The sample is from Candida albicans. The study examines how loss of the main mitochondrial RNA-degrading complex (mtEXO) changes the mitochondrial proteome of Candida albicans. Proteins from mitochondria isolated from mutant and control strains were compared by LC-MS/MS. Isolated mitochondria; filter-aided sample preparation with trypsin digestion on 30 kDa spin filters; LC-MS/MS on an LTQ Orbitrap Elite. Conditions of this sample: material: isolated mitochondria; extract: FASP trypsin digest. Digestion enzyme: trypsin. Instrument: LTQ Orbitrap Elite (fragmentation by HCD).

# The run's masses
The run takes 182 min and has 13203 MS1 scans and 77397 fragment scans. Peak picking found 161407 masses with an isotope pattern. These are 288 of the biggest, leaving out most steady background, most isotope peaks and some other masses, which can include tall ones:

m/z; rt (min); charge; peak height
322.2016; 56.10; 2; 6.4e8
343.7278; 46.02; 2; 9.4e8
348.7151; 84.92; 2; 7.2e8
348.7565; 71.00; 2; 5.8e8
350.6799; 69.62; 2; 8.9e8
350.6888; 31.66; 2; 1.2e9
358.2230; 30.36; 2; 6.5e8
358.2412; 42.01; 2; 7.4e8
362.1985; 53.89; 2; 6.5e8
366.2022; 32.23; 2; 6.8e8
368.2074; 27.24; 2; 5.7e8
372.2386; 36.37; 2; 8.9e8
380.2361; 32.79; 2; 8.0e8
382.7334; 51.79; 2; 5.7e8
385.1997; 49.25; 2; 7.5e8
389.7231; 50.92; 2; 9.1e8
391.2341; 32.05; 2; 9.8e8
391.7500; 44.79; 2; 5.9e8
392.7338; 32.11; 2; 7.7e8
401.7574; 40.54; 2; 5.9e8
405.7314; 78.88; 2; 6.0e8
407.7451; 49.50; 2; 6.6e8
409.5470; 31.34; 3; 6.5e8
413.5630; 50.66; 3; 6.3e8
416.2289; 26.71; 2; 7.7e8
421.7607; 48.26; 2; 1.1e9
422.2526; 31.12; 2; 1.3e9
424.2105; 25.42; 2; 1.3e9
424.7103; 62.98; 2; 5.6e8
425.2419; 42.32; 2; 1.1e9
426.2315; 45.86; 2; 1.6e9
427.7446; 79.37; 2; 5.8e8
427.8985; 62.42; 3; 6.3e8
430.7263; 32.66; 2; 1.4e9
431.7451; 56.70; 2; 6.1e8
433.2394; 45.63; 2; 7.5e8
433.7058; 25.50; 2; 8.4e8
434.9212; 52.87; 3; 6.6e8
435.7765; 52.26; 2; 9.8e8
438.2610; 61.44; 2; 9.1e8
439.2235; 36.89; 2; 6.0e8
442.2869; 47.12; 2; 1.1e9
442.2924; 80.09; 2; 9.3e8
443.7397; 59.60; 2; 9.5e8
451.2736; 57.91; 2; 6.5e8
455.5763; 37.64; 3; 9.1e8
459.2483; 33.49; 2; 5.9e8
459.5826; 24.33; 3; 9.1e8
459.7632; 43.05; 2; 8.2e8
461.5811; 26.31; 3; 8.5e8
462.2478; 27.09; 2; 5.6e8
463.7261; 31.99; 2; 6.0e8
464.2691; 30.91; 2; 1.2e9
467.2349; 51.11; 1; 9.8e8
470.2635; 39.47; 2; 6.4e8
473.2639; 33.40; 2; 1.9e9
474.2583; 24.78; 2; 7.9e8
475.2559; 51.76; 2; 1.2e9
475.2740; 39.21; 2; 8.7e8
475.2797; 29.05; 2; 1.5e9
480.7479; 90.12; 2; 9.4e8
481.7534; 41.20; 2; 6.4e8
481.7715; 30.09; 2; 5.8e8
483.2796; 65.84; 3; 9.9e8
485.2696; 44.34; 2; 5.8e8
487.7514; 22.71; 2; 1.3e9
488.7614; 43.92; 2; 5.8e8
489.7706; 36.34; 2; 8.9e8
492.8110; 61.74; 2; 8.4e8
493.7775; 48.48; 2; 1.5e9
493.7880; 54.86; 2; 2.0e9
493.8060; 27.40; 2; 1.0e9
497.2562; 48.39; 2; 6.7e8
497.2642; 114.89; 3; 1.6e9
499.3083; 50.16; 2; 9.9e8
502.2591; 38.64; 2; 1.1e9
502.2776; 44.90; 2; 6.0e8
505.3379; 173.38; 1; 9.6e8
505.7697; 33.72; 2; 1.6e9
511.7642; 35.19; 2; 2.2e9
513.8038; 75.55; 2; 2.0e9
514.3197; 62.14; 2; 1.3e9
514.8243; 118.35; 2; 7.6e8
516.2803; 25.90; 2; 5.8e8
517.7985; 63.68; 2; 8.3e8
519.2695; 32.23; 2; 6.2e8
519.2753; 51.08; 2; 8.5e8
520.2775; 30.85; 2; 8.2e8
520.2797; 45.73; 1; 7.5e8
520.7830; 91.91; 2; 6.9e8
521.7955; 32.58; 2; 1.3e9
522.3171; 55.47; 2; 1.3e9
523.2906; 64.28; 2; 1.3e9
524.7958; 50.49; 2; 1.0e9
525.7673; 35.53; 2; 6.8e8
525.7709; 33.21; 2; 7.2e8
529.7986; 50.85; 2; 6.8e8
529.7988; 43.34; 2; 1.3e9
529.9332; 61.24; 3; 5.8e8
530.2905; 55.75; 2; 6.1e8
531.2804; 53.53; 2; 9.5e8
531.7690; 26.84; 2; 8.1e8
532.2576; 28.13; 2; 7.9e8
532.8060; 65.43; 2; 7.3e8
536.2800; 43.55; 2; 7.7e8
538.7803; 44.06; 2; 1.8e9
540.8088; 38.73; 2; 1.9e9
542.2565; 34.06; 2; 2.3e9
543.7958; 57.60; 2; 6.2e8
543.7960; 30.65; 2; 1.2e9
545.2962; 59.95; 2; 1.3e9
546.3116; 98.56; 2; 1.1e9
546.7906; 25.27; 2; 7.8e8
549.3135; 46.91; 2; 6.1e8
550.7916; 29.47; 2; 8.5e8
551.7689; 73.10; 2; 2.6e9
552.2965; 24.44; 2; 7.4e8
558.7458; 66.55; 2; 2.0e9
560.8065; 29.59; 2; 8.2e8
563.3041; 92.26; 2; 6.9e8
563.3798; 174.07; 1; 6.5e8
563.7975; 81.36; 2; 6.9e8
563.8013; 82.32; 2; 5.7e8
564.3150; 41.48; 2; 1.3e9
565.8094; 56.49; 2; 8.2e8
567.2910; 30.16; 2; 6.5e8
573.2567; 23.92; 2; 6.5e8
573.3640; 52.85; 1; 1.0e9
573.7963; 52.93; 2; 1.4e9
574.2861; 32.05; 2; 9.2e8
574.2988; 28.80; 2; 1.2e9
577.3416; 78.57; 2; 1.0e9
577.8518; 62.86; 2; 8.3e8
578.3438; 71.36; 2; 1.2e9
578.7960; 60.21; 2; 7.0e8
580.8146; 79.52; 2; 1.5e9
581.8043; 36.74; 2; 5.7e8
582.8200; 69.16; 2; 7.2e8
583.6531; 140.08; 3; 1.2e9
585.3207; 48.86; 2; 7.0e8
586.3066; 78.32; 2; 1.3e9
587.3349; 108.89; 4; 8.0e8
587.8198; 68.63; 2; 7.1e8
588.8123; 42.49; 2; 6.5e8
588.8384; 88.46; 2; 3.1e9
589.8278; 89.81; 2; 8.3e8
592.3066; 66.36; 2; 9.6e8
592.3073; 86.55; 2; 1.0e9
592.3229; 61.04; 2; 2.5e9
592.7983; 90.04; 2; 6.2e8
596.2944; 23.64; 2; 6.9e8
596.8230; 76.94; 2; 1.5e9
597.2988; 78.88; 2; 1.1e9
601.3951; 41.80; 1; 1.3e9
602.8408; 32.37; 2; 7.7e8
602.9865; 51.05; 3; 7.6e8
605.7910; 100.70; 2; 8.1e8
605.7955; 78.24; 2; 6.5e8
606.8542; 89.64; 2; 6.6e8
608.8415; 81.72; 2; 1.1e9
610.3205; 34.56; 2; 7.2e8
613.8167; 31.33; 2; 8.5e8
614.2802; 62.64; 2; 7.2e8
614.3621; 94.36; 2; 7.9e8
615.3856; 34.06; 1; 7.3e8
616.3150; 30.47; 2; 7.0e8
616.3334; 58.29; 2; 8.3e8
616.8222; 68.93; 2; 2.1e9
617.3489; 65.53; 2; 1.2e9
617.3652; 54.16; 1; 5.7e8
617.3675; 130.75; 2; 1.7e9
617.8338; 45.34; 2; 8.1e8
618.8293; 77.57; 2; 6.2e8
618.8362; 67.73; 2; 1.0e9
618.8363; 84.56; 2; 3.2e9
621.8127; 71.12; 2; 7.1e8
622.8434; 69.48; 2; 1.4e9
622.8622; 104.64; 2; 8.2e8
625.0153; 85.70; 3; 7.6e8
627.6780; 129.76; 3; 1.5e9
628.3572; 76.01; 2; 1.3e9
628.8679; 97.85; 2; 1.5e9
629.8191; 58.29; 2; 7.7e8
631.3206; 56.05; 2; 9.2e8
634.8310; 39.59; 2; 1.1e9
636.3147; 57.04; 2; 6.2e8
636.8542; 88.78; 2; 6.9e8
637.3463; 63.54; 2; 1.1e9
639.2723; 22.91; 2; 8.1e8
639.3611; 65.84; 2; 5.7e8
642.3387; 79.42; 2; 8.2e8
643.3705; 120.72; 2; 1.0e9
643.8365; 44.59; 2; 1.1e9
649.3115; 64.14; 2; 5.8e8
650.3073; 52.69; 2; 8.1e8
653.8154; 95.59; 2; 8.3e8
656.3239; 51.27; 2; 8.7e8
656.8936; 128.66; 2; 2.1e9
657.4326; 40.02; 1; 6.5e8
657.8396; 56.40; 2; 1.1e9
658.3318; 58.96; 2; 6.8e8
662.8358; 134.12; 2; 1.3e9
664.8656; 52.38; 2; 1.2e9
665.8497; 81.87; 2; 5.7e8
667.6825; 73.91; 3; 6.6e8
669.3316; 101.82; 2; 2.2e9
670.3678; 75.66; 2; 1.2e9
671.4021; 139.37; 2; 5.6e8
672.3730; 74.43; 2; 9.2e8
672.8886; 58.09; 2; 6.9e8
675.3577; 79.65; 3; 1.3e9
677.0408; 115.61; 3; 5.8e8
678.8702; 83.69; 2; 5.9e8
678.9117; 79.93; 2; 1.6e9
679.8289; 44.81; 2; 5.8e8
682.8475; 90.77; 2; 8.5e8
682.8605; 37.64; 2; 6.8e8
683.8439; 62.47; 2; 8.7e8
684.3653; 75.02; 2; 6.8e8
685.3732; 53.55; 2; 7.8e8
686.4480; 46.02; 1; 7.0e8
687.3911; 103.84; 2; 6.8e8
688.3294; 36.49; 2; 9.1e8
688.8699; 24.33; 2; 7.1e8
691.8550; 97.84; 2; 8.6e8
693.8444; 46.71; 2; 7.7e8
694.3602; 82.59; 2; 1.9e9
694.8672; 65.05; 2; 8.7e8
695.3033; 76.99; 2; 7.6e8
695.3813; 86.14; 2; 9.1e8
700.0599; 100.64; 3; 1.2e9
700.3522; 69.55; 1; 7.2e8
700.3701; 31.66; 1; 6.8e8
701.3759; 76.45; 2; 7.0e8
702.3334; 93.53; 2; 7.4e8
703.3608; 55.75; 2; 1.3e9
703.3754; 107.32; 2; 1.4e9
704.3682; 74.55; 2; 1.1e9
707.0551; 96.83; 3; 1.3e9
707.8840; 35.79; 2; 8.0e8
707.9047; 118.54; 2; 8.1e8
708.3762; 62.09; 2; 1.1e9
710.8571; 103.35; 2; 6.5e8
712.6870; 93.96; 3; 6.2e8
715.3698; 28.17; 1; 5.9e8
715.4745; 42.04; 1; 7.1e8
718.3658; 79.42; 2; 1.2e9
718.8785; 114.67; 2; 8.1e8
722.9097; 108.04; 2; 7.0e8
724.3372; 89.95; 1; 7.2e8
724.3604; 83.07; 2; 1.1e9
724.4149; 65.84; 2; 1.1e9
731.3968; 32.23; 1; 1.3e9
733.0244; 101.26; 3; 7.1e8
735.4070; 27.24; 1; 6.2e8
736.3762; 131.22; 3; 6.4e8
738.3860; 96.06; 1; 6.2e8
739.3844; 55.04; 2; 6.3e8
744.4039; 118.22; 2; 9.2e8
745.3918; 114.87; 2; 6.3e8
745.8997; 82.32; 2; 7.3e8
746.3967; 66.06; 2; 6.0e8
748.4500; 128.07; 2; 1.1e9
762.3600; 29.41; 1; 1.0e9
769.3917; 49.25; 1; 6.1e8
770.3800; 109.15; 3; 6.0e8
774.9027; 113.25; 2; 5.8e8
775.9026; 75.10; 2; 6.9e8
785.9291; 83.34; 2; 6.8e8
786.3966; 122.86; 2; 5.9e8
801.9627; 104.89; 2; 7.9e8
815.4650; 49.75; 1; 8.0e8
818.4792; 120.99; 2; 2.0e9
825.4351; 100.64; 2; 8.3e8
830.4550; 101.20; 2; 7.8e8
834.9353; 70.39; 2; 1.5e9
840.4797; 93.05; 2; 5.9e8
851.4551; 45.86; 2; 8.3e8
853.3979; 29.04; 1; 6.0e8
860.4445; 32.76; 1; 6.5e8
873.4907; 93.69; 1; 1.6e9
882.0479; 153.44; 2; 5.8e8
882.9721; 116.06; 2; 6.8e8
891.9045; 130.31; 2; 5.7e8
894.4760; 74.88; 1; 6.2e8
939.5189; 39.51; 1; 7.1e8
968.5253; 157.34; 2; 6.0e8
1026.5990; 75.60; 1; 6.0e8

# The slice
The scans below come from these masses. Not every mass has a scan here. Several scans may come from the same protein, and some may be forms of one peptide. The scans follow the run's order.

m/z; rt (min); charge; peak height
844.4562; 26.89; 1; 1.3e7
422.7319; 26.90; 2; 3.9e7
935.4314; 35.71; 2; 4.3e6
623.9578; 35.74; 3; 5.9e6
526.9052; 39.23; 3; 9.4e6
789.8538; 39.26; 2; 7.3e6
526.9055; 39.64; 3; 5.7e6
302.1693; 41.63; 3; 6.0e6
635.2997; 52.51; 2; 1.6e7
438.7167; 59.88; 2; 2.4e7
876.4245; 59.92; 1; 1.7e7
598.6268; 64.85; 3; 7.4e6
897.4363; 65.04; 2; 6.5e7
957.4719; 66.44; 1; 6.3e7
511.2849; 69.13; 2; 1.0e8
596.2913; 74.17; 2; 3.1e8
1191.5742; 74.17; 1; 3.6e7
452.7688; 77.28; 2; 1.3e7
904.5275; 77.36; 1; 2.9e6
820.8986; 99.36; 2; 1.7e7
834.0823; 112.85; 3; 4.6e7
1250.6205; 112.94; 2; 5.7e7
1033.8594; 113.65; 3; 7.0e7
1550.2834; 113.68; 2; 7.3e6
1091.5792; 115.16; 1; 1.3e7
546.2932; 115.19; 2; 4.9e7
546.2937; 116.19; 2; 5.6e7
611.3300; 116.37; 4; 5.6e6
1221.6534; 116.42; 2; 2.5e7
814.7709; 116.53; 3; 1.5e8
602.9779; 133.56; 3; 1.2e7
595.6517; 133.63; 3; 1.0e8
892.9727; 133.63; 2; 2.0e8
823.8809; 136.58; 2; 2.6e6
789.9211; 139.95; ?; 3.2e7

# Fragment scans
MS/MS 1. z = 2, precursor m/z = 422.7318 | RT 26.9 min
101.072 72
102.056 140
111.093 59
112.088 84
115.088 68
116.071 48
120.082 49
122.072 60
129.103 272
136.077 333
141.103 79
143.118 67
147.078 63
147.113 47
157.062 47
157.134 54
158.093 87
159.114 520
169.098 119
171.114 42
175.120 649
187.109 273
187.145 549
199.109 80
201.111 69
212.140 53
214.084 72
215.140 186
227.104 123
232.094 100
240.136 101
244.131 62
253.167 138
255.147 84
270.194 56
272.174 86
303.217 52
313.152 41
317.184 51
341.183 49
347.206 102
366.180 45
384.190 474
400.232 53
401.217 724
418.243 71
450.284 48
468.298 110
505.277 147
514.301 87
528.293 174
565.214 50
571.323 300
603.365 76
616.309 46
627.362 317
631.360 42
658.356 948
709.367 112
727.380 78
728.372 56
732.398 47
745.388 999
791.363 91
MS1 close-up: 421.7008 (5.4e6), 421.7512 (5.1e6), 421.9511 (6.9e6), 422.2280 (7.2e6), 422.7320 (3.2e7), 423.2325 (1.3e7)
Peak assignments: Imm-E 102.056, Imm-R-NH3 112.088, internal-GL-CO 143.118, y1-NH3 158.093, a2 159.114, b2-H2O 169.098, internal-GL 171.114, y1 175.120, b2 187.109, internal-PE-CO 199.109, internal-SSG-H2O 214.084, internal-PE 227.104, internal-SSG 232.094, b4-H2O 313.152, y3-NH3 384.190, y3 401.217, y4 514.301, y5 571.323, y6 658.356, y7-H2O 727.380, y7 745.388
Interpretation: VSSGLPER [confident]
From: Uncharacterized protein (FOB64_003662, A0A8H6F3W9)
Probably co-isolated: IRPTYESAATR (3+), giving b2 270.194, y3 347.206, y4 418.243, b4 468.298, y5 505.277, b5 631.360

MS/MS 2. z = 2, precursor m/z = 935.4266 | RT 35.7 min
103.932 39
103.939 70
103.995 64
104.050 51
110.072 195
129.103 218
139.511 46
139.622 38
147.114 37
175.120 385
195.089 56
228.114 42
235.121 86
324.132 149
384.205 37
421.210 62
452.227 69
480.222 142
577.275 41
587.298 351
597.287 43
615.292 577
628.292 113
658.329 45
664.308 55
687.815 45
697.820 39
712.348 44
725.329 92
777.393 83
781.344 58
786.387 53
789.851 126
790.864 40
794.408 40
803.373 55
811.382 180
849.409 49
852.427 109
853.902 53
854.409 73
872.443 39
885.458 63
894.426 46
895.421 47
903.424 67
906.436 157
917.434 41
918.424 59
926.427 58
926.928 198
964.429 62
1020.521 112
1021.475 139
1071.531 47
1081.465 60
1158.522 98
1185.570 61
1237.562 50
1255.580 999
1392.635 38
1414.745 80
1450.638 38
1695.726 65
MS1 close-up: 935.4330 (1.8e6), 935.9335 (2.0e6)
Peak assignments: Imm-H 110.072, y1 175.120, internal-GH 195.089, internal-HP 235.121, internal-EGH 324.132, b3 421.210, internal-KEGH 452.227, y4 577.275, a5 587.298, b5 615.292, y10^2 628.292, y5 664.308, y11-H2O^2 687.815, b12^2 697.820, b6 712.348, y12^2 725.329, y6 777.393, y13-NH3^2 781.344, y13^2 789.851, b13^2 790.864, b7 849.409, y14^2 853.902, y14^2+i 854.409, y7 906.436, prec-H2O^2 926.427, prec-NH3^2 926.928, b8 964.429, y9 1158.522, y10-H2O 1237.562, y10 1255.580, y11 1392.635
Interpretation: YKEGHPHDELSTWDR [fairly confident]
From: Uncharacterized protein (FOB64_003662, A0A8H6F3W9)

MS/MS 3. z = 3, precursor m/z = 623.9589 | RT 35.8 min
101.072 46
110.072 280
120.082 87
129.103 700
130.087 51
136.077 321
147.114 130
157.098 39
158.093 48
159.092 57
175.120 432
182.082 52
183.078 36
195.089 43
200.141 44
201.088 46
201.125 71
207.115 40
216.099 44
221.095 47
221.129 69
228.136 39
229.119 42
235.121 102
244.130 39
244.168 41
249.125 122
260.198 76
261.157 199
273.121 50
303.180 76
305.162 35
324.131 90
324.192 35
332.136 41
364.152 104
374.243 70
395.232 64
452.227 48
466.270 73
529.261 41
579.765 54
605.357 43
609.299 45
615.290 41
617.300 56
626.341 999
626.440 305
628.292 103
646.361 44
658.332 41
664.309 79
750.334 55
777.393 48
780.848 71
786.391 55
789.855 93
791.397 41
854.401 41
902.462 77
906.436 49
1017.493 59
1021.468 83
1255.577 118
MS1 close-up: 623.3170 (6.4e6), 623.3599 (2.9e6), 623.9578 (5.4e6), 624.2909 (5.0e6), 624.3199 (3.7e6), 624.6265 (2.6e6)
The same neutral mass as scan 2, in a different charge state and at about the same time. The peaks in common include that scan's b5, y1, y5, y6, y7, y10, y10^2 and y13^2.
Peak assignments: Imm-H 110.072, Imm-Y 136.077, y1-NH3 158.093, Imm-W 159.092, y1 175.120, y2-NH3 273.121, internal-EGH 324.131, internal-KEGH 452.227, y9^2 579.765, b5 615.290, y10^2 628.292, y5 664.309, y6 777.393, y13-H2O^2 780.848, y13^2 789.855, y7 906.436, y8 1021.468, y10 1255.577
Interpretation: YKEGHPHDELSTWDR [confident]
From: Uncharacterized protein (FOB64_003662, A0A8H6F3W9)

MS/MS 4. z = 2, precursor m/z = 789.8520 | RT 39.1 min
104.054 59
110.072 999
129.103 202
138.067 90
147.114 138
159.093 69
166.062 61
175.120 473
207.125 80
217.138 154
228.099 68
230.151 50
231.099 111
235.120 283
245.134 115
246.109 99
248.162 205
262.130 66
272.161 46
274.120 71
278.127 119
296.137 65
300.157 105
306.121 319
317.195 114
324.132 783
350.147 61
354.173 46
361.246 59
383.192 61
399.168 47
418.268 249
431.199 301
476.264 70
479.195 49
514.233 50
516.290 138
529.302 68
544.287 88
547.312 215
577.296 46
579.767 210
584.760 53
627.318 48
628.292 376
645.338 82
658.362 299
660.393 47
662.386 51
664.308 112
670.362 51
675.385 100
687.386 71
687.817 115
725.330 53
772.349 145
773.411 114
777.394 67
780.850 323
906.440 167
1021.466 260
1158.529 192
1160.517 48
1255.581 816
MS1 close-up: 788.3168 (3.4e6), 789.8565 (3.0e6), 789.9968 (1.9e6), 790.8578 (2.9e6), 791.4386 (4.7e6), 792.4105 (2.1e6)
Against scan 2, the neutral mass is about 291.15 Da lighter. Recurring here: scan 2's y1, y5, y6, y7, y9, y10, y10^2 and y12^2.
Peak assignments: Imm-H 110.072, Imm-W 159.093, y1 175.120, internal-HP-CO 207.125, internal-HP 235.120, a3 296.137, b3-H2O 306.121, b3 324.132, internal-PHD 350.147, internal-PHDE 479.195, y9^2 579.767, y10^2 628.292, y5 664.308, y11-H2O^2 687.817, y12^2 725.330, y6 777.394, prec-H2O^2 780.850, y7 906.440, y8 1021.466, y9 1158.529, y10 1255.581
Interpretation: EGHPHDELSTWDR [confident]
From: Uncharacterized protein (FOB64_003662, A0A8H6F3W9)

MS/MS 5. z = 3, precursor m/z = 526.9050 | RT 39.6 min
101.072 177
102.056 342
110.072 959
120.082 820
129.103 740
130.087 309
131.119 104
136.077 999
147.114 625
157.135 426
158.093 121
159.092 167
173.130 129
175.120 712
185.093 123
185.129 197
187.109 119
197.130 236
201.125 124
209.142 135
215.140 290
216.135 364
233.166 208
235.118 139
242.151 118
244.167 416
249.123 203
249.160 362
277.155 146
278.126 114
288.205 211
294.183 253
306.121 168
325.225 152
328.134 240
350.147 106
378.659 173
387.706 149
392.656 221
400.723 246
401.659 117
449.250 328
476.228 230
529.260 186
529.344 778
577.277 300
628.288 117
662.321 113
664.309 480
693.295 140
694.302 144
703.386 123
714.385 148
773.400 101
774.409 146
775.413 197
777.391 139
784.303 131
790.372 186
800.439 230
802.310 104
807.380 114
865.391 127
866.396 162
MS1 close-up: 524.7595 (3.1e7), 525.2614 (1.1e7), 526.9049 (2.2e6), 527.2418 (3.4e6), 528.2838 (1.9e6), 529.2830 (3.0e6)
The same neutral mass as scan 4, at another charge. The peaks in common include that scan's y1, y5, y6 and y10^2.
Peak assignments: a1 102.056, Imm-H 110.072, y1-NH3 158.093, Imm-W 159.092, y1 175.120, b3-H2O 306.121, b6-H2O^2 328.134, internal-PHD 350.147, b7-H2O^2 392.656, b7^2 401.659, y3 476.228, y4 577.277, y10^2 628.288, y5 664.309, y6 777.391, b7-H2O 784.303, b7 802.310
Interpretation: EGHPHDELSTWDR [confident]
From: Uncharacterized protein (FOB64_003662, A0A8H6F3W9)

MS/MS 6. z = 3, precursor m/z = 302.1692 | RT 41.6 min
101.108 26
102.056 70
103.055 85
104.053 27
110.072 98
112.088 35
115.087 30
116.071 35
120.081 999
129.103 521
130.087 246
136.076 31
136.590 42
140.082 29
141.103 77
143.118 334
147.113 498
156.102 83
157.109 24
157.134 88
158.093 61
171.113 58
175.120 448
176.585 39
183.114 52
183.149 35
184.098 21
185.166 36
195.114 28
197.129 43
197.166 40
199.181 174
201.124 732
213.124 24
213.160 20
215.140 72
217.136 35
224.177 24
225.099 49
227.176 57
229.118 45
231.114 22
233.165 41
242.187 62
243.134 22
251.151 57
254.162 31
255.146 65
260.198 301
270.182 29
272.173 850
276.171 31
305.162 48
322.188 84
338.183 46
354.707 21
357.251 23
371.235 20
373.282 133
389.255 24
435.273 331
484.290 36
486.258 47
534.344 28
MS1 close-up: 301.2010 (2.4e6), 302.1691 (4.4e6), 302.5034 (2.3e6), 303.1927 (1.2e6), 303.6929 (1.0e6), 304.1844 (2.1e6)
Peak assignments: Imm-K 101.108, Imm-E 102.056, Imm-R-NH3 112.088, Imm-F 120.081, y2^2 136.590, y1-H2O 157.109, y1-NH3 158.093, y1 175.120, y2-H2O 254.162, y2-NH3 255.146, y2 272.173, b2 276.171, b3 389.255, internal-KLED 486.258
Interpretation: FKLEDPR [leaning]
From: Uncharacterized protein (FOB64_003662, A0A8H6F3W9), if the peptide is right

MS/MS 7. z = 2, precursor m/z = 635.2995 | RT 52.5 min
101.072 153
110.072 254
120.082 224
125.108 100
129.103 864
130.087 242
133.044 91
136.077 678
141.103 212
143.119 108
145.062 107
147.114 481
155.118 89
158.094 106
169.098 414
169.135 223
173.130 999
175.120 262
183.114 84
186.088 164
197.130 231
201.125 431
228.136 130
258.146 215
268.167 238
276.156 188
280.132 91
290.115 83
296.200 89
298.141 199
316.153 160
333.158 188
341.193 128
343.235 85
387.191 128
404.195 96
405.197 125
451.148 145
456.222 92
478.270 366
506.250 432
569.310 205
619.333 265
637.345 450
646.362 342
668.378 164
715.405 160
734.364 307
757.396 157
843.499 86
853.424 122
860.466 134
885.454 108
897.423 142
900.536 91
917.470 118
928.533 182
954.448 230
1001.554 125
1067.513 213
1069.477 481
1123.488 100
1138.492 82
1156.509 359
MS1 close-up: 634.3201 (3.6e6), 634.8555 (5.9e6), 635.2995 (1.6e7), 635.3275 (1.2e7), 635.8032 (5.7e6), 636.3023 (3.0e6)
Peak assignments: y1-H2O 129.103, y1-NH3 130.087, Imm-Y 136.077, y1 147.114, a2 173.130, b2-H2O 183.114, b2 201.125, y2-H2O 258.146, y2 276.156, b3-H2O 298.141, b3 316.153, y3-H2O 387.191, y3 405.197, internal-N[+0.9840]GYD 451.148, y4 506.250, y5 619.333, y6 734.364, y7 897.423, y8 954.448, y9 1069.477, b10 1123.488, y10-H2O 1138.492, y10 1156.509
Interpretation: LSN[+0.9840]GYDITEEK [confident]
From: Uncharacterized protein (FOB64_003662, A0A8H6F3W9)

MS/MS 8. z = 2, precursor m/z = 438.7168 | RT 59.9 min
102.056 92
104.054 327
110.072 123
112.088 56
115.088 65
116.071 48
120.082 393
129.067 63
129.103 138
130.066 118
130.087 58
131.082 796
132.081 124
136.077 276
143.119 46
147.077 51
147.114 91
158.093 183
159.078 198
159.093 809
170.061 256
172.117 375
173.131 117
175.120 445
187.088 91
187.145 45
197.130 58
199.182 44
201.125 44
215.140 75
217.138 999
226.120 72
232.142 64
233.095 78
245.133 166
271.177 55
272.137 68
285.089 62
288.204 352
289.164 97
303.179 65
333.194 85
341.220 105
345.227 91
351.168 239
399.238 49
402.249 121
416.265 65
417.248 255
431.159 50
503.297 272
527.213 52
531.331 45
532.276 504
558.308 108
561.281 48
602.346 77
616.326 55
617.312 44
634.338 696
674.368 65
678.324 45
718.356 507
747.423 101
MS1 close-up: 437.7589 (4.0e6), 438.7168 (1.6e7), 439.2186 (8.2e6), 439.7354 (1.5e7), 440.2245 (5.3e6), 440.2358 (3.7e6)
Peak assignments: Imm-E 102.056, Imm-R-NH3 112.088, a2 131.082, y1-NH3 158.093, b2 159.078, Imm-W 159.093, y1 175.120, y2-NH3 271.177, y2 288.204, y5-NH3^2 351.168, y3-H2O 399.238, y3 417.248, internal-WDE 431.159, y4 532.276, y5 718.356
Interpretation: SAWDEIR [confident]
From: Uncharacterized protein (FOB64_003662, A0A8H6F3W9)

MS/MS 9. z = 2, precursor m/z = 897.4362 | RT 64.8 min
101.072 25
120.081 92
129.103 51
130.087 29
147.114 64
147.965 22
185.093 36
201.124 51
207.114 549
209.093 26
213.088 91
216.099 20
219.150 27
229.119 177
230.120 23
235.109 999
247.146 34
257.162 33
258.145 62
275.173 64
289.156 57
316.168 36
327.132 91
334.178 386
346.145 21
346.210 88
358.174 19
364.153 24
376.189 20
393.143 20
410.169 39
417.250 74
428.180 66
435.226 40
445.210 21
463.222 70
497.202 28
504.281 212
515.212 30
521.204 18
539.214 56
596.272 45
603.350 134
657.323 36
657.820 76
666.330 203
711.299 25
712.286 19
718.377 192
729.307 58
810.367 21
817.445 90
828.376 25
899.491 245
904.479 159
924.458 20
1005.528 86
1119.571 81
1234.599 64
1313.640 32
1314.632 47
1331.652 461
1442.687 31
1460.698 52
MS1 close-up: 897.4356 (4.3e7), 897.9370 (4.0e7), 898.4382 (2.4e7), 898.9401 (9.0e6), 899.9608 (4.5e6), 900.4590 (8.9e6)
Peak assignments: Imm-Q 101.072, Imm-F 120.081, y1-H2O 129.103, y1-NH3 130.087, y1 147.114, internal-PD-CO 185.093, internal-VE-CO 201.124, a2 207.114, internal-PD 213.088, internal-NT 216.099, internal-FV-CO 219.150, internal-VE 229.119, b2 235.109, internal-FV 247.146, y2-H2O 257.162, y2-NH3 258.145, y2 275.173, b3-H2O 316.168, internal-PDN 327.132, b3 334.178, y3 346.210, internal-SAAQ 358.174, internal-FVE 376.189, y4 417.250, internal-PDNT 428.180, a4 435.226, b4-H2O 445.210, b4 463.222, y5 504.281, internal-PDNTS 515.212, y6 603.350, y13-H2O^2 657.323, y13-NH3^2 657.820, y13^2 666.330, y7 718.377, y8 817.445, y9 904.479, y10 1005.528, y11 1119.571, y12 1234.599, y13-H2O 1313.640, y13-NH3 1314.632, y13 1331.652, y14-H2O 1442.687, y14 1460.698
Interpretation: SFVEPDNTSVDVSAAQK [confident]
From: Trp99p (TRP99, A0A1D8PDN3)

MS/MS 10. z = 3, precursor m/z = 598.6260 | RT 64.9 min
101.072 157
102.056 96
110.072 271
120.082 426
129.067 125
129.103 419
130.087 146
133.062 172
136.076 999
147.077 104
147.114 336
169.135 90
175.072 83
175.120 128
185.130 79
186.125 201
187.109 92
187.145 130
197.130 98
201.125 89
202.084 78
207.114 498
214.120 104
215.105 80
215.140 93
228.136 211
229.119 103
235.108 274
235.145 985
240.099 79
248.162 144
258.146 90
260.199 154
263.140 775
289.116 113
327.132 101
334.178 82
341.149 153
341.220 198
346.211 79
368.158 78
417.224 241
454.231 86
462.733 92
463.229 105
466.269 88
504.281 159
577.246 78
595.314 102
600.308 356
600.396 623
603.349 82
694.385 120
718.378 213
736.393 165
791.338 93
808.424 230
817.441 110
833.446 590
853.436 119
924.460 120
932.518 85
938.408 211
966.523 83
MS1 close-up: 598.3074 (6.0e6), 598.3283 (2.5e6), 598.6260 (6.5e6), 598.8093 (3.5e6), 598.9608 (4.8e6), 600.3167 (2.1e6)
Same neutral mass as scan 9, at another charge and at about the same time. Recurring here: scan 9's b2, b3, y1, y3, y5, y6, y7 and y8.
Peak assignments: Imm-Q 101.072, Imm-E 102.056, Imm-F 120.082, y1-H2O 129.103, y1-NH3 130.087, y1 147.114, a2 207.114, b2 235.108, y2-NH3 258.146, b3 334.178, y3 346.211, y5 504.281, y6 603.349, y7 718.378, y8 817.441
Interpretation: SFVEPDNTSVDVSAAQK [confident]
From: Trp99p (TRP99, A0A1D8PDN3)

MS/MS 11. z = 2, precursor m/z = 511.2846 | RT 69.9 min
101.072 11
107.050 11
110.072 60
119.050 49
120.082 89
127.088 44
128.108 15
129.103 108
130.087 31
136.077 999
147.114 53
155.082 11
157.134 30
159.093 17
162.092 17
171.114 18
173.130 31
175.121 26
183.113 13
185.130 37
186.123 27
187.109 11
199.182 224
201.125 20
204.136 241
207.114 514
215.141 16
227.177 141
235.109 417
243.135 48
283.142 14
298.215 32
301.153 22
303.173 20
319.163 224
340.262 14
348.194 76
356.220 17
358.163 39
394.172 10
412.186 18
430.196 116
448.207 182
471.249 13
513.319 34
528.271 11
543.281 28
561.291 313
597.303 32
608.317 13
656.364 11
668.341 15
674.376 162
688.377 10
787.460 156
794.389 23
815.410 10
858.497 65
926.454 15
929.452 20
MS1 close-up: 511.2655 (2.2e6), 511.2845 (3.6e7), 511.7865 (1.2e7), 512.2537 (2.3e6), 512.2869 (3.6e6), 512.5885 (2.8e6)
Peak assignments: y1-H2O 129.103, y1-NH3 130.087, Imm-Y 136.077, y1 147.114, internal-AL-CO 157.134, internal-AL 185.130, y2-H2O 186.123, y2-NH3 187.109, internal-LI-CO 199.182, y2 204.136, a2 207.114, internal-IE-CO 215.141, internal-LI 227.177, b2 235.109, internal-IE 243.135, internal-ALI 298.215, y3-H2O 301.153, y3 319.163, internal-LII 340.262, b3 348.194, internal-IIE 356.220, internal-IED 358.163, y4-H2O 430.196, y4 448.207, internal-IIED 471.249, y5-H2O 543.281, y5 561.291, y6-H2O 656.364, y6 674.376, y7 787.460, y8 858.497
Interpretation: YALIIEDGK [confident]
From: Trp99p (TRP99, A0A1D8PDN3)

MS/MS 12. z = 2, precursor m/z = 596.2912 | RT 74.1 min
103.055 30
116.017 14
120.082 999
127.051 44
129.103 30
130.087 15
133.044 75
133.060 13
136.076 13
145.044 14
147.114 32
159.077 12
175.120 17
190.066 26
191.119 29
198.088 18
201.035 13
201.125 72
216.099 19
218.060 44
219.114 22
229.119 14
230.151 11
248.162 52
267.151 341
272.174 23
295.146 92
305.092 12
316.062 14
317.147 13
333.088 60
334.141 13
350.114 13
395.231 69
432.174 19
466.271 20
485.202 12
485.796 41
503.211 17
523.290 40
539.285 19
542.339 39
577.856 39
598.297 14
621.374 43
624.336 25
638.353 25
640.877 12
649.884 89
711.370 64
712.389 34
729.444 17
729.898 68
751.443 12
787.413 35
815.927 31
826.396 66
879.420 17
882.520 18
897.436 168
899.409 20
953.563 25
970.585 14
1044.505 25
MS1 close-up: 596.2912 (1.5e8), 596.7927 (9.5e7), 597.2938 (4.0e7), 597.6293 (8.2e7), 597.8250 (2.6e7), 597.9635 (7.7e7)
Peak assignments: Imm-F 120.082, y1-H2O 129.103, y1-NH3 130.087, y1 147.114, internal-TG 159.077, internal-FA-CO 191.119, internal-FA 219.114, y2-H2O 230.151, y2 248.162, a2 267.151, b2 295.146, internal-STGA 317.147, internal-FAD 334.141, y3 395.231, y4 466.271, y5 523.290, y6 624.336, y7 711.370, y8 826.396, y9-H2O 879.420, y9 897.436, y10 1044.505
Interpretation: FFADSTGAFTK [confident]
From: Trp99p (TRP99, A0A1D8PDN3)

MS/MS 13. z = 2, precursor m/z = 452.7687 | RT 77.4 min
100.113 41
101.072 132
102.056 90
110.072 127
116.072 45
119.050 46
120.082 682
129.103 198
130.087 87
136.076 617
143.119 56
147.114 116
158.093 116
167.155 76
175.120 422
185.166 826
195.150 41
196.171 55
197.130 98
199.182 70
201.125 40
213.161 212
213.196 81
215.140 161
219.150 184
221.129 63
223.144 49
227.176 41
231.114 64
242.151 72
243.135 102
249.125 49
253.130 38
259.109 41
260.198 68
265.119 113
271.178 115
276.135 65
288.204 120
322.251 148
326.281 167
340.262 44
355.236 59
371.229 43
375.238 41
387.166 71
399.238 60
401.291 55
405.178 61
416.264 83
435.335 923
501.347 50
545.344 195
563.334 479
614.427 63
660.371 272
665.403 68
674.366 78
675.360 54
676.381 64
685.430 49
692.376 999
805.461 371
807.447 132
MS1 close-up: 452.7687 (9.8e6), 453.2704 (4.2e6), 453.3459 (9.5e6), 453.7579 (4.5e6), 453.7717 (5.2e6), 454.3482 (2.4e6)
Peak assignments: Imm-Q 101.072, Imm-E 102.056, Imm-F 120.082, y1-NH3 158.093, y1 175.120, a2 185.166, b2-H2O 195.150, b2 213.161, internal-LE-CO 215.140, internal-QI 242.151, internal-LE 243.135, y2-NH3 271.178, internal-FQ 276.135, y2 288.204, internal-EFQ-H2O 387.166, y3-NH3 399.238, internal-EFQ 405.178, y3 416.264, y4 563.334, y5-H2O 674.366, y5 692.376, y6 805.461
Interpretation: VLEFQIR [confident]
From: Uncharacterized protein (FOB64_003662, A0A8H6F3W9)

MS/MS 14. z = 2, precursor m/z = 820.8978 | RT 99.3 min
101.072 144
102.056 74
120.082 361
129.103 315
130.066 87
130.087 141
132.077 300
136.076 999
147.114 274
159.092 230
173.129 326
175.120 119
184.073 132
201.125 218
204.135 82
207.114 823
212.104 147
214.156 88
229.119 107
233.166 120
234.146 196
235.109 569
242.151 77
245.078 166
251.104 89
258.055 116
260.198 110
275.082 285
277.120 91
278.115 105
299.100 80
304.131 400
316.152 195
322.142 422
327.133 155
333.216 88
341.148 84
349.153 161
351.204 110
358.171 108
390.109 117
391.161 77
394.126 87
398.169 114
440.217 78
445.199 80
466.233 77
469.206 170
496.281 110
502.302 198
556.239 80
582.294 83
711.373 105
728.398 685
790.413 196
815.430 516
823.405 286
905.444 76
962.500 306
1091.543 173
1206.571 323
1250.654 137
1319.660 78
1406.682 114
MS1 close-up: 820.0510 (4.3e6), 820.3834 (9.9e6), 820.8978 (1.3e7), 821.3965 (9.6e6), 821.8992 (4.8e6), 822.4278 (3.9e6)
Peak assignments: Imm-Q 101.072, Imm-E 102.056, Imm-F 120.082, y1-H2O 129.103, y1-NH3 130.087, Imm-Y 136.076, y1 147.114, internal-SL-CO 173.129, internal-SL 201.125, a2 207.114, internal-QL-CO 214.156, internal-LD 229.119, b2 235.109, internal-QL 242.151, internal-DE 245.078, internal-YS 251.104, y2 260.198, internal-EF 277.120, b3-H2O 304.131, internal-SLD 316.152, b3 322.142, internal-PEN 341.148, internal-SLDE 445.199, internal-PENQ 469.206, y4 502.302, internal-PENQL 582.294, y6-NH3 711.373, y6 728.398, y7 815.430, y8 962.500, y9 1091.543, y10 1206.571, y11 1319.660, y12 1406.682
Interpretation: AYSLDEFSPENQLK [confident]
From: Uncharacterized protein (FOB64_003662, A0A8H6F3W9)
Probably co-isolated: NC[+57.0215]DPNADLMLYVSK (2+), giving y2 234.146, b2 275.082, y3 333.216, b3 390.109, y4 496.281, y11 1250.654

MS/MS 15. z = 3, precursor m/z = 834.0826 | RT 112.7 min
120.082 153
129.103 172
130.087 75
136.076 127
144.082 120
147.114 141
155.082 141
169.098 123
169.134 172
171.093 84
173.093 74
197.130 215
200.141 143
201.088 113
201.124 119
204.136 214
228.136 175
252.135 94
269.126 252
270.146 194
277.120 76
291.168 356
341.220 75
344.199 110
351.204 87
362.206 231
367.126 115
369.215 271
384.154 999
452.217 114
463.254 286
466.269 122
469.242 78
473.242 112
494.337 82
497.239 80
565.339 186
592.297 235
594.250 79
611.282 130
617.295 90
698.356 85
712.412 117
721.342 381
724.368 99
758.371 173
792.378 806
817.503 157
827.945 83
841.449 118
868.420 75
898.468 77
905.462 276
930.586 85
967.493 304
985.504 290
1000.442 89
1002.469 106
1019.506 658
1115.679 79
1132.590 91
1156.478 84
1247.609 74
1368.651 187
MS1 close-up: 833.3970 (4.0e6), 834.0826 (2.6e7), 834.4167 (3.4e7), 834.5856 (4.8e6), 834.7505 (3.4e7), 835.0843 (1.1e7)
Peak assignments: Imm-F 120.082, y1-H2O 129.103, y1-NH3 130.087, y1 147.114, internal-PG 155.082, internal-PA 169.098, a2 169.134, y4-NH3^2 173.093, b2 197.130, internal-IN-CO 200.141, internal-AE 201.088, y2 204.136, internal-IN 228.136, internal-PAT-H2O 252.135, internal-PGN 269.126, internal-PAT 270.146, internal-FE 277.120, y3 291.168, a4 341.220, y4-H2O 344.199, b4-H2O 351.204, y4 362.206, b4 369.215, internal-PGND 384.154, y5 463.254, b5 466.269, internal-PVFE 473.242, internal-PGNDI 497.239, b6 565.339, y6 592.297, internal-PGNDIN 611.282, internal-PVFEGS 617.295, b7 712.412, y7 721.342, y15^2 758.371, y8 792.378, b8 841.449, b9 898.468, y9 905.462, b10-H2O 967.493, b10 985.504, y10 1019.506, y11 1132.590, y12 1247.609, b14 1368.651
Interpretation: VPATPVFEGSPGNDINLAEETASGK [confident]
From: Trp99p (TRP99, A0A1D8PDN3)

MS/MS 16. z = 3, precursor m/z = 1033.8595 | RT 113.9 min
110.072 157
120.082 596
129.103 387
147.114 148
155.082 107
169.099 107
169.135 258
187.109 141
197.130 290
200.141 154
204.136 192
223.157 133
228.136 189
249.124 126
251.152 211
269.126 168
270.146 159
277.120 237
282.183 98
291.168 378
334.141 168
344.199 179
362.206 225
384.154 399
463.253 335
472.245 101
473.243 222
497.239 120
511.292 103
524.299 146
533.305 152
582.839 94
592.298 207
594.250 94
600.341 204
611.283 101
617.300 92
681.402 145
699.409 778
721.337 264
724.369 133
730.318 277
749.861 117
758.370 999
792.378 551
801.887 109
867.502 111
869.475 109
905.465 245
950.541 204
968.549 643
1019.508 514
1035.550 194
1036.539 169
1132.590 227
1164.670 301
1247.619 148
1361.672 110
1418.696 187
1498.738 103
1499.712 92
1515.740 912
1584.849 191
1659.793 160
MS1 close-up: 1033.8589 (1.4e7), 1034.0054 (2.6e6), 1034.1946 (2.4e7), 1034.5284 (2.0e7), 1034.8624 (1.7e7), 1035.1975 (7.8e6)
Against scan 15, this peptide measures about 599.33 Da heavier. Recurring here: scan 15's y6, y7, y8, y9, y10, y11, y12 and y15^2. Moved by the same mass: scan 15's b4 to 968.549 (b10 here), b6 to 1164.670 (b12 here), b10 to 1584.849 (b16 here).
Peak assignments: Imm-F 120.082, y1-H2O 129.103, y1 147.114, internal-PG 155.082, b2-H2O 169.099, internal-VP-CO 169.135, b2 187.109, internal-VP 197.130, internal-IN-CO 200.141, y2 204.136, internal-IN 228.136, internal-FE-CO 249.124, internal-PGN 269.126, internal-PAT 270.146, internal-FE 277.120, b3-H2O 282.183, y3 291.168, internal-FEG 334.141, y4-H2O 344.199, y4 362.206, internal-PGND 384.154, y5 463.253, b5 472.245, internal-PVFE 473.243, internal-PGNDI 497.239, b11-H2O^2 524.299, b11^2 533.305, b12^2 582.839, y6 592.298, b6 600.341, internal-PGNDIN 611.283, internal-PVFEGS 617.300, b7-H2O 681.402, b7 699.409, y7 721.337, y15-NH3^2 749.861, y15^2 758.370, y8 792.378, y16^2 801.887, b9 867.502, y9 905.465, b10-H2O 950.541, b10 968.549, y10 1019.508, y11 1132.590, b12 1164.670, y12 1247.619, y13 1361.672, y14 1418.696, y15 1515.740, b16 1584.849, y17 1659.793
Interpretation: VSIGDKVPATPVFEGSPGNDINLAEETASGK [confident]
From: Trp99p (TRP99, A0A1D8PDN3)

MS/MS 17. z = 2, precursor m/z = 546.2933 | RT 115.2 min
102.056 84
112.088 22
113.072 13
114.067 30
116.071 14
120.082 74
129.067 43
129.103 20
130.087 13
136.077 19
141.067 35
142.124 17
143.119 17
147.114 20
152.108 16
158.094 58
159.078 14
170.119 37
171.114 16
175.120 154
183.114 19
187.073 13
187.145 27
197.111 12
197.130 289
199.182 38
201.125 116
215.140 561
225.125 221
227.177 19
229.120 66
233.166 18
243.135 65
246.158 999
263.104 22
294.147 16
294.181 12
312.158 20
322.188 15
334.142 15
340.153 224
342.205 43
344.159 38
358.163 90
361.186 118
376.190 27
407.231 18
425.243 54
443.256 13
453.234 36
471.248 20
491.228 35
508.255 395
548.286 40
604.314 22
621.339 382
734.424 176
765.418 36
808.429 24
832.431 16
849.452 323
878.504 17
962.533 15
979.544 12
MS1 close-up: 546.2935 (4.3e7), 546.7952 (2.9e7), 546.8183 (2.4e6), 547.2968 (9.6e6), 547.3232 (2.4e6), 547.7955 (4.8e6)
Peak assignments: a1 102.056, Imm-R-NH3 112.088, Imm-F 120.082, y1-NH3 158.094, internal-DA-CO 159.078, y1 175.120, internal-DA 187.073, internal-LL-CO 199.182, internal-LD-CO 201.125, a2 215.140, b2-H2O 225.125, internal-LL 227.177, internal-LD 229.120, b2 243.135, y2 246.158, internal-FD 263.104, internal-FDA 334.142, b3-H2O 340.153, internal-LDL 342.205, y3-NH3 344.159, b3 358.163, y3 361.186, internal-LFD 376.190, a4 443.256, b4-H2O 453.234, b4 471.248, y4-NH3 491.228, y4 508.255, y5-NH3 604.314, y5 621.339, y6 734.424, y7-NH3 832.431, y7 849.452, y8 962.533
Interpretation: ELDLLFDAR [confident]
From: Trp99p (TRP99, A0A1D8PDN3)

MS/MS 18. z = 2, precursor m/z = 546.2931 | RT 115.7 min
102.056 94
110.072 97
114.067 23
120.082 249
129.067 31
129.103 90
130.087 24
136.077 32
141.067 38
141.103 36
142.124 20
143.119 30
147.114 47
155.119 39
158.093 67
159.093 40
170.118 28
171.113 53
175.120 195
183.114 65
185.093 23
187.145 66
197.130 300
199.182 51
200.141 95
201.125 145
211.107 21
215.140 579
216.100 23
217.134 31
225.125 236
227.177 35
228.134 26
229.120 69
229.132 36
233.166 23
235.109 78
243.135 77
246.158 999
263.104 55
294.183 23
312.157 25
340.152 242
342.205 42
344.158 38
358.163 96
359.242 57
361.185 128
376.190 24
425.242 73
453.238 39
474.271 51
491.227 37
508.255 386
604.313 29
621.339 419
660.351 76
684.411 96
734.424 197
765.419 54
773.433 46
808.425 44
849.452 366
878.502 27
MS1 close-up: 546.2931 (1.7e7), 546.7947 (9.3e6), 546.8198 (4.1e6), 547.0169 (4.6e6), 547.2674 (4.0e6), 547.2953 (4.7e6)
The same precursor as scan 17. Recurring here: scan 17's b3, y1, y2, y3, y4, y5, y6 and y7.
Peak assignments: a1 102.056, Imm-F 120.082, y1-NH3 158.093, y1 175.120, internal-LL-CO 199.182, internal-LD-CO 201.125, a2 215.140, b2-H2O 225.125, internal-LL 227.177, internal-LD 229.120, y2-NH3 229.132, internal-FD-CO 235.109, b2 243.135, y2 246.158, internal-FD 263.104, b3-H2O 340.152, internal-LDL 342.205, y3-NH3 344.158, b3 358.163, y3 361.185, internal-LFD 376.190, b4-H2O 453.238, y4-NH3 491.227, y4 508.255, y5-NH3 604.313, y5 621.339, y6 734.424, y7 849.452
Interpretation: ELDLLFDAR [confident]
From: Trp99p (TRP99, A0A1D8PDN3)

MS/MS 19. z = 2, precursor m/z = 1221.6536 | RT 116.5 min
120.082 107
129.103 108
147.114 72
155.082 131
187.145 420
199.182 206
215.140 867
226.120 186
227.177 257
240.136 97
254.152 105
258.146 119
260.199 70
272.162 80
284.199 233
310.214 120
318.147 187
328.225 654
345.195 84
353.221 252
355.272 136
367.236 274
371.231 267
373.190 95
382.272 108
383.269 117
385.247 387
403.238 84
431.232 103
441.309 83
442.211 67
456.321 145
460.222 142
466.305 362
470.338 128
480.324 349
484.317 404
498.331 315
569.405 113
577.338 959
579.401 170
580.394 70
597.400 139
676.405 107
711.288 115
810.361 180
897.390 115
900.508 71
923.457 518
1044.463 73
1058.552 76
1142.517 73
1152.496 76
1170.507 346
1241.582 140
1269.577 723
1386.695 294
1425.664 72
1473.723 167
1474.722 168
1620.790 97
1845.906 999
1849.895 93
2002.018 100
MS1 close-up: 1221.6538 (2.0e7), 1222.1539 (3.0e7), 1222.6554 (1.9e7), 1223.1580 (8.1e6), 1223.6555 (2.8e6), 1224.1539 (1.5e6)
Peak assignments: Imm-F 120.082, y1-H2O 129.103, y1 147.114, internal-PG 155.082, a2 187.145, internal-IL-CO 199.182, b2 215.140, internal-PGA 226.120, internal-IL 227.177, internal-GVP 254.152, y2 260.199, internal-LIG 284.199, b3-H2O 310.214, internal-PGY 318.147, b3 328.225, internal-IGVP 367.236, internal-PGAF 373.190, internal-LIGV 383.269, internal-PGYI 431.232, b4 441.309, internal-PGAFS 460.222, a5 470.338, b5-H2O 480.324, b5 498.331, a6 569.405, y5 577.338, b6 597.400, y6 676.405, y8 900.508, y18^2 923.457, y13 1386.695, y14 1473.723, y14+i 1474.722, y15 1620.790, y18 1845.906
Interpretation: TILIGVPGAFSPAC[+57.0215]SASHVPGYIK [confident]
From: Trp99p (TRP99, A0A1D8PDN3)

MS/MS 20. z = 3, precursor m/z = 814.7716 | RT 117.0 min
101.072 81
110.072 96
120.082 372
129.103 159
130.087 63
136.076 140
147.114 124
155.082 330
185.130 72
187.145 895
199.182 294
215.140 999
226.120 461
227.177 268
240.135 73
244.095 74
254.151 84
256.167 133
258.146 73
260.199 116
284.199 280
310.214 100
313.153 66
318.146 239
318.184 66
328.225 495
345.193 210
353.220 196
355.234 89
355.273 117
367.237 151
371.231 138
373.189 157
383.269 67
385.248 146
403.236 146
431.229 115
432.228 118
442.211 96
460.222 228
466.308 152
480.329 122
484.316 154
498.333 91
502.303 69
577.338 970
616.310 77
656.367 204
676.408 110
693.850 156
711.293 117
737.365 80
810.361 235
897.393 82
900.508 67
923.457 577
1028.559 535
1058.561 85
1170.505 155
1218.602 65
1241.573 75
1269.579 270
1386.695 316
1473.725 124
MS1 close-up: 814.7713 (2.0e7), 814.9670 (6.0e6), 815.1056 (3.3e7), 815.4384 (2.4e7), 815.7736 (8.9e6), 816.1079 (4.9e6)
The same neutral mass as scan 19, in a different charge state. Shared peaks include scan 19's y1, y2, y5, y6, y8, y13, y14 and y18^2.
Peak assignments: Imm-H 110.072, Imm-F 120.082, y1-H2O 129.103, y1-NH3 130.087, Imm-Y 136.076, y1 147.114, internal-PG 155.082, a2 187.145, internal-IL-CO 199.182, b2 215.140, internal-PGA 226.120, internal-IL 227.177, internal-GVP 254.151, y2 260.199, internal-LIG 284.199, b3-H2O 310.214, internal-PGY 318.146, b3 328.225, internal-IGVP 367.237, internal-PGAF 373.189, internal-LIGV 383.269, internal-PGYI 431.229, internal-PGAFS 460.222, b5 498.333, y5 577.338, y6 676.408, y13^2 693.850, y14^2 737.365, y8 900.508, y18^2 923.457, y10 1058.561, y11 1218.602, y13 1386.695, y14 1473.725
Interpretation: TILIGVPGAFSPAC[+57.0215]SASHVPGYIK [confident]
From: Trp99p (TRP99, A0A1D8PDN3)
Probably co-isolated: ALAVFVPPPSLQAYR (2+), giving b2 185.130, b3 256.167, b4 355.234, b5 502.303, y9 1028.559

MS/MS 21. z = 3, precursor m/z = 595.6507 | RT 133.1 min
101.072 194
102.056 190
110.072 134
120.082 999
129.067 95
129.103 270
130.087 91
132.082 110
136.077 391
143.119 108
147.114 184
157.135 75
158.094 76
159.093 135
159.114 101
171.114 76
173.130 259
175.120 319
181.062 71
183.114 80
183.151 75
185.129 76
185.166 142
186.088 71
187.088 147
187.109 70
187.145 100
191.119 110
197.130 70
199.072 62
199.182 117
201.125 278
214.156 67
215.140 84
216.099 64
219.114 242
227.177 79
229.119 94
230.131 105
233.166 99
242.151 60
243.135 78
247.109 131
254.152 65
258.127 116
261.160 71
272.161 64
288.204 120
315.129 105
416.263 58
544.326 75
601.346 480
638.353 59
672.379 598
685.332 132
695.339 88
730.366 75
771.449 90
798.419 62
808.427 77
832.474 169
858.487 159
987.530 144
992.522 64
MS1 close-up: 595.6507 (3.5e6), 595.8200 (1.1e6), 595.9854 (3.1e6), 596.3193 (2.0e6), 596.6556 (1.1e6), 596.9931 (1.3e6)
Peak assignments: Imm-Q 101.072, Imm-E 102.056, y1-NH3 158.094, Imm-W 159.093, y1 175.120, a2 230.131, b2 258.127, y2 288.204, y3 416.263, y4 544.326, y5 601.346, y6 672.379, b6 685.332, y7 771.449, b7 798.419, y8 858.487, y9 987.530
Interpretation: AWGEQLLESVAGQQIR [confident]
From: Trp99p (TRP99, A0A1D8PDN3)

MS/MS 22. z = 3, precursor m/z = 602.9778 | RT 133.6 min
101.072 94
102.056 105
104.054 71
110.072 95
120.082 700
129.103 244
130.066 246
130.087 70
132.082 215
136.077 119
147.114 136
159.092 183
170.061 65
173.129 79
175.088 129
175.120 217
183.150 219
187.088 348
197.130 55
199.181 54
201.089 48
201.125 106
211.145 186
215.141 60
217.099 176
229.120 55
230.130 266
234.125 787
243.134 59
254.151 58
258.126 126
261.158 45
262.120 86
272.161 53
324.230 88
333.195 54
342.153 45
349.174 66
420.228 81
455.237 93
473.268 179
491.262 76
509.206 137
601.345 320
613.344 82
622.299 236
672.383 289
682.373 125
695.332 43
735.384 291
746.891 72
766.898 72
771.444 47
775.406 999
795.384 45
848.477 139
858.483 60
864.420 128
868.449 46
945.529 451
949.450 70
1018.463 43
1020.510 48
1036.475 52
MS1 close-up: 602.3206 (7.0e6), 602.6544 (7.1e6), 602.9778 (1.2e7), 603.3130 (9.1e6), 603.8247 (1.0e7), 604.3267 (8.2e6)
Against scan 21, the neutral mass is about 21.98 Da heavier. Shared peaks include scan 21's b2, y1, y5, y6, y7 and y8.
Peak assignments: Imm-Q 101.072, Imm-E 102.056, Imm-W 159.092, y1 175.120, a2 230.130, b2 258.126, y5 601.345, y6 672.383, y12^2 682.373, y13^2 746.891, y14-NH3^2 766.898, y7 771.444, y14^2 775.406, y8 858.483, y15^2 868.449, b8 949.450, b9-H2O 1018.463, b9 1036.475
Interpretation: AWGEQLLESVAGQQIR + a sodium ion in place of a proton (+21.982 Da) (site open) [fairly confident]
From: Trp99p (TRP99, A0A1D8PDN3)

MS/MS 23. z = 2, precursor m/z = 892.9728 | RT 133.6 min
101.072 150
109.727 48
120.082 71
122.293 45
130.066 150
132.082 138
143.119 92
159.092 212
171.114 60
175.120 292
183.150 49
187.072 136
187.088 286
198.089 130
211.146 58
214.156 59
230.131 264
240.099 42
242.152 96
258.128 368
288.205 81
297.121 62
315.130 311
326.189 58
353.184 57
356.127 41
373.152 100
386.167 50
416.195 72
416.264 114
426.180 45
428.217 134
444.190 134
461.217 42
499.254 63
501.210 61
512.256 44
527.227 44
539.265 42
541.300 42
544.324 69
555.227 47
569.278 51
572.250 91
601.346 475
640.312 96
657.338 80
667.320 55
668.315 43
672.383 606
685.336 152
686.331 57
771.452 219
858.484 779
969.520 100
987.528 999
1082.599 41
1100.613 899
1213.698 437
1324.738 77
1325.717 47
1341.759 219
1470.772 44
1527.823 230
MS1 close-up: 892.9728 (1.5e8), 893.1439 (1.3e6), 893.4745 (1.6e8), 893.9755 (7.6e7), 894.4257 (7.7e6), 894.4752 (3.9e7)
Same neutral mass as scan 21, in a different charge state and at about the same time. Recurring here: scan 21's y2, y3, y4, y5, y6, y7, y8 and y9.
Peak assignments: Imm-Q 101.072, internal-VA-CO 143.119, Imm-W 159.092, internal-VA 171.114, y1 175.120, internal-GE 187.072, internal-QL-CO 214.156, a2 230.131, internal-QL 242.152, b2 258.128, y2 288.205, internal-GEQ-H2O 297.121, internal-GEQ 315.130, internal-WGE 373.152, a4 416.195, y3 416.264, b4-H2O 426.180, internal-GEQL 428.217, b4 444.190, internal-WGEQ 501.210, y4 544.324, b5-NH3 555.227, b5 572.250, y5 601.346, a6 657.338, b6-H2O 667.320, y6 672.383, b6 685.336, y7 771.452, y8 858.484, y9-H2O 969.520, y9 987.528, y10-H2O 1082.599, y10 1100.613, y11 1213.698, y12-NH3 1324.738, y12 1341.759, y14 1527.823
Interpretation: AWGEQLLESVAGQQIR [confident]
From: Trp99p (TRP99, A0A1D8PDN3)

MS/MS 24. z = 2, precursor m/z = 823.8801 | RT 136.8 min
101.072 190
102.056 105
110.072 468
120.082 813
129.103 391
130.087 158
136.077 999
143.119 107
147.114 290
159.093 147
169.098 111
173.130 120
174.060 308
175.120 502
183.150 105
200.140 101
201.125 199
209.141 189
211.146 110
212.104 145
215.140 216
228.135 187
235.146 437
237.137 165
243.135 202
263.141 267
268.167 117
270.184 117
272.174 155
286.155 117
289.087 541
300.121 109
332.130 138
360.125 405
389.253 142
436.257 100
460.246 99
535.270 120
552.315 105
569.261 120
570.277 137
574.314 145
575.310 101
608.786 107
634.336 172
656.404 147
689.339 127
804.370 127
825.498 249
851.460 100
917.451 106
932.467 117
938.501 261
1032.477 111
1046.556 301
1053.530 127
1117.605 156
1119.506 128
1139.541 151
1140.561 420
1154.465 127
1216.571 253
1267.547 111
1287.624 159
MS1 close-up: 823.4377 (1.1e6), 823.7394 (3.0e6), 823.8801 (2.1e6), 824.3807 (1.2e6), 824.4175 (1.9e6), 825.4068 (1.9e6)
Peak assignments: Imm-E 102.056, Imm-F 120.082, Imm-Y 136.077, b1 174.060, y1 175.120, b2 289.087, a3 332.130, b3 360.125, y3 389.253, y4 552.315, y7 851.460, y8 938.501, y9 1053.530, y10 1140.561, y11 1287.624
Interpretation: [+42.0106]-MDAFSDSGELYTIR [confident]
From: Uncharacterized protein (FOB64_003662, A0A8H6F3W9)

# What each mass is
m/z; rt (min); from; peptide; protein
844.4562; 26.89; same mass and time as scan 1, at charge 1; VSSGLPER; Uncharacterized protein (A0A8H6F3W9)
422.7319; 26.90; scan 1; VSSGLPER; Uncharacterized protein (A0A8H6F3W9)
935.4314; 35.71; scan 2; YKEGHPHDELSTWDR; Uncharacterized protein (A0A8H6F3W9)
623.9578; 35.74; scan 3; YKEGHPHDELSTWDR; Uncharacterized protein (A0A8H6F3W9)
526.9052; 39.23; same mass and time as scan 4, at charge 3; EGHPHDELSTWDR; Uncharacterized protein (A0A8H6F3W9)
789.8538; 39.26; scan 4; EGHPHDELSTWDR; Uncharacterized protein (A0A8H6F3W9)
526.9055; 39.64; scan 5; EGHPHDELSTWDR; Uncharacterized protein (A0A8H6F3W9)
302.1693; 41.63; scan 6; FKLEDPR (uncertain); Uncharacterized protein (A0A8H6F3W9), if the peptide is right
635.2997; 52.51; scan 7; LSN[+0.9840]GYDITEEK; Uncharacterized protein (A0A8H6F3W9)
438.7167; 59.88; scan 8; SAWDEIR; Uncharacterized protein (A0A8H6F3W9)
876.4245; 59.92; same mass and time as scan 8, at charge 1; SAWDEIR; Uncharacterized protein (A0A8H6F3W9)
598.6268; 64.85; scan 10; SFVEPDNTSVDVSAAQK; TRP99
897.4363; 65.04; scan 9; SFVEPDNTSVDVSAAQK; TRP99
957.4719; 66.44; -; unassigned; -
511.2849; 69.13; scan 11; YALIIEDGK; TRP99
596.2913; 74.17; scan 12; FFADSTGAFTK; TRP99
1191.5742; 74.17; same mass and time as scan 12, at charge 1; FFADSTGAFTK; TRP99
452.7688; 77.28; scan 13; VLEFQIR; Uncharacterized protein (A0A8H6F3W9)
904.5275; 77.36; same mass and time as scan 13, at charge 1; VLEFQIR; Uncharacterized protein (A0A8H6F3W9)
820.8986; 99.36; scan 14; AYSLDEFSPENQLK; Uncharacterized protein (A0A8H6F3W9)
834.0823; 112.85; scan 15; VPATPVFEGSPGNDINLAEETASGK; TRP99
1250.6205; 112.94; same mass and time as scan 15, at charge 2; VPATPVFEGSPGNDINLAEETASGK; TRP99
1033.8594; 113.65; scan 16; VSIGDKVPATPVFEGSPGNDINLAEETASGK; TRP99
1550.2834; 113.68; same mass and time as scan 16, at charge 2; VSIGDKVPATPVFEGSPGNDINLAEETASGK; TRP99
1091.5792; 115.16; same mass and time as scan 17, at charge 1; ELDLLFDAR; TRP99
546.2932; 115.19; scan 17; ELDLLFDAR; TRP99
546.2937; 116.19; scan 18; ELDLLFDAR; TRP99
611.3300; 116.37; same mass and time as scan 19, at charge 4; TILIGVPGAFSPAC[+57.0215]SASHVPGYIK; TRP99
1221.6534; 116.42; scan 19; TILIGVPGAFSPAC[+57.0215]SASHVPGYIK; TRP99
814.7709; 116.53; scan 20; TILIGVPGAFSPAC[+57.0215]SASHVPGYIK; TRP99
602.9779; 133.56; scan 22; AWGEQLLESVAGQQIR + a sodium ion in place of a proton (+21.982 Da) (site open); TRP99
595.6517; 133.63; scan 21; AWGEQLLESVAGQQIR; TRP99
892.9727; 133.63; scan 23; AWGEQLLESVAGQQIR; TRP99
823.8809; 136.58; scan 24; [+42.0106]-MDAFSDSGELYTIR; Uncharacterized protein (A0A8H6F3W9)
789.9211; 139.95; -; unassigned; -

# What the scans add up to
- Scans 1, 2, 3, 4, 5, 7, 8, 13, 14 and 24: 8 peptides of Uncharacterized protein (FOB64_003662, A0A8H6F3W9). These scans cover residues 192-199, 251-265, 268-285, 293-306 and 319-339 of its 460 residues. Scan 6 may belong here too.
- Scans 9, 10, 11, 12, 15, 16, 17, 18, 19, 20, 21, 22 and 23: 8 peptides of Trp99p (TRP99, A0A1D8PDN3). These scans cover residues 25-79, 105-140, 151-159 and 163-179 of its 184 residues.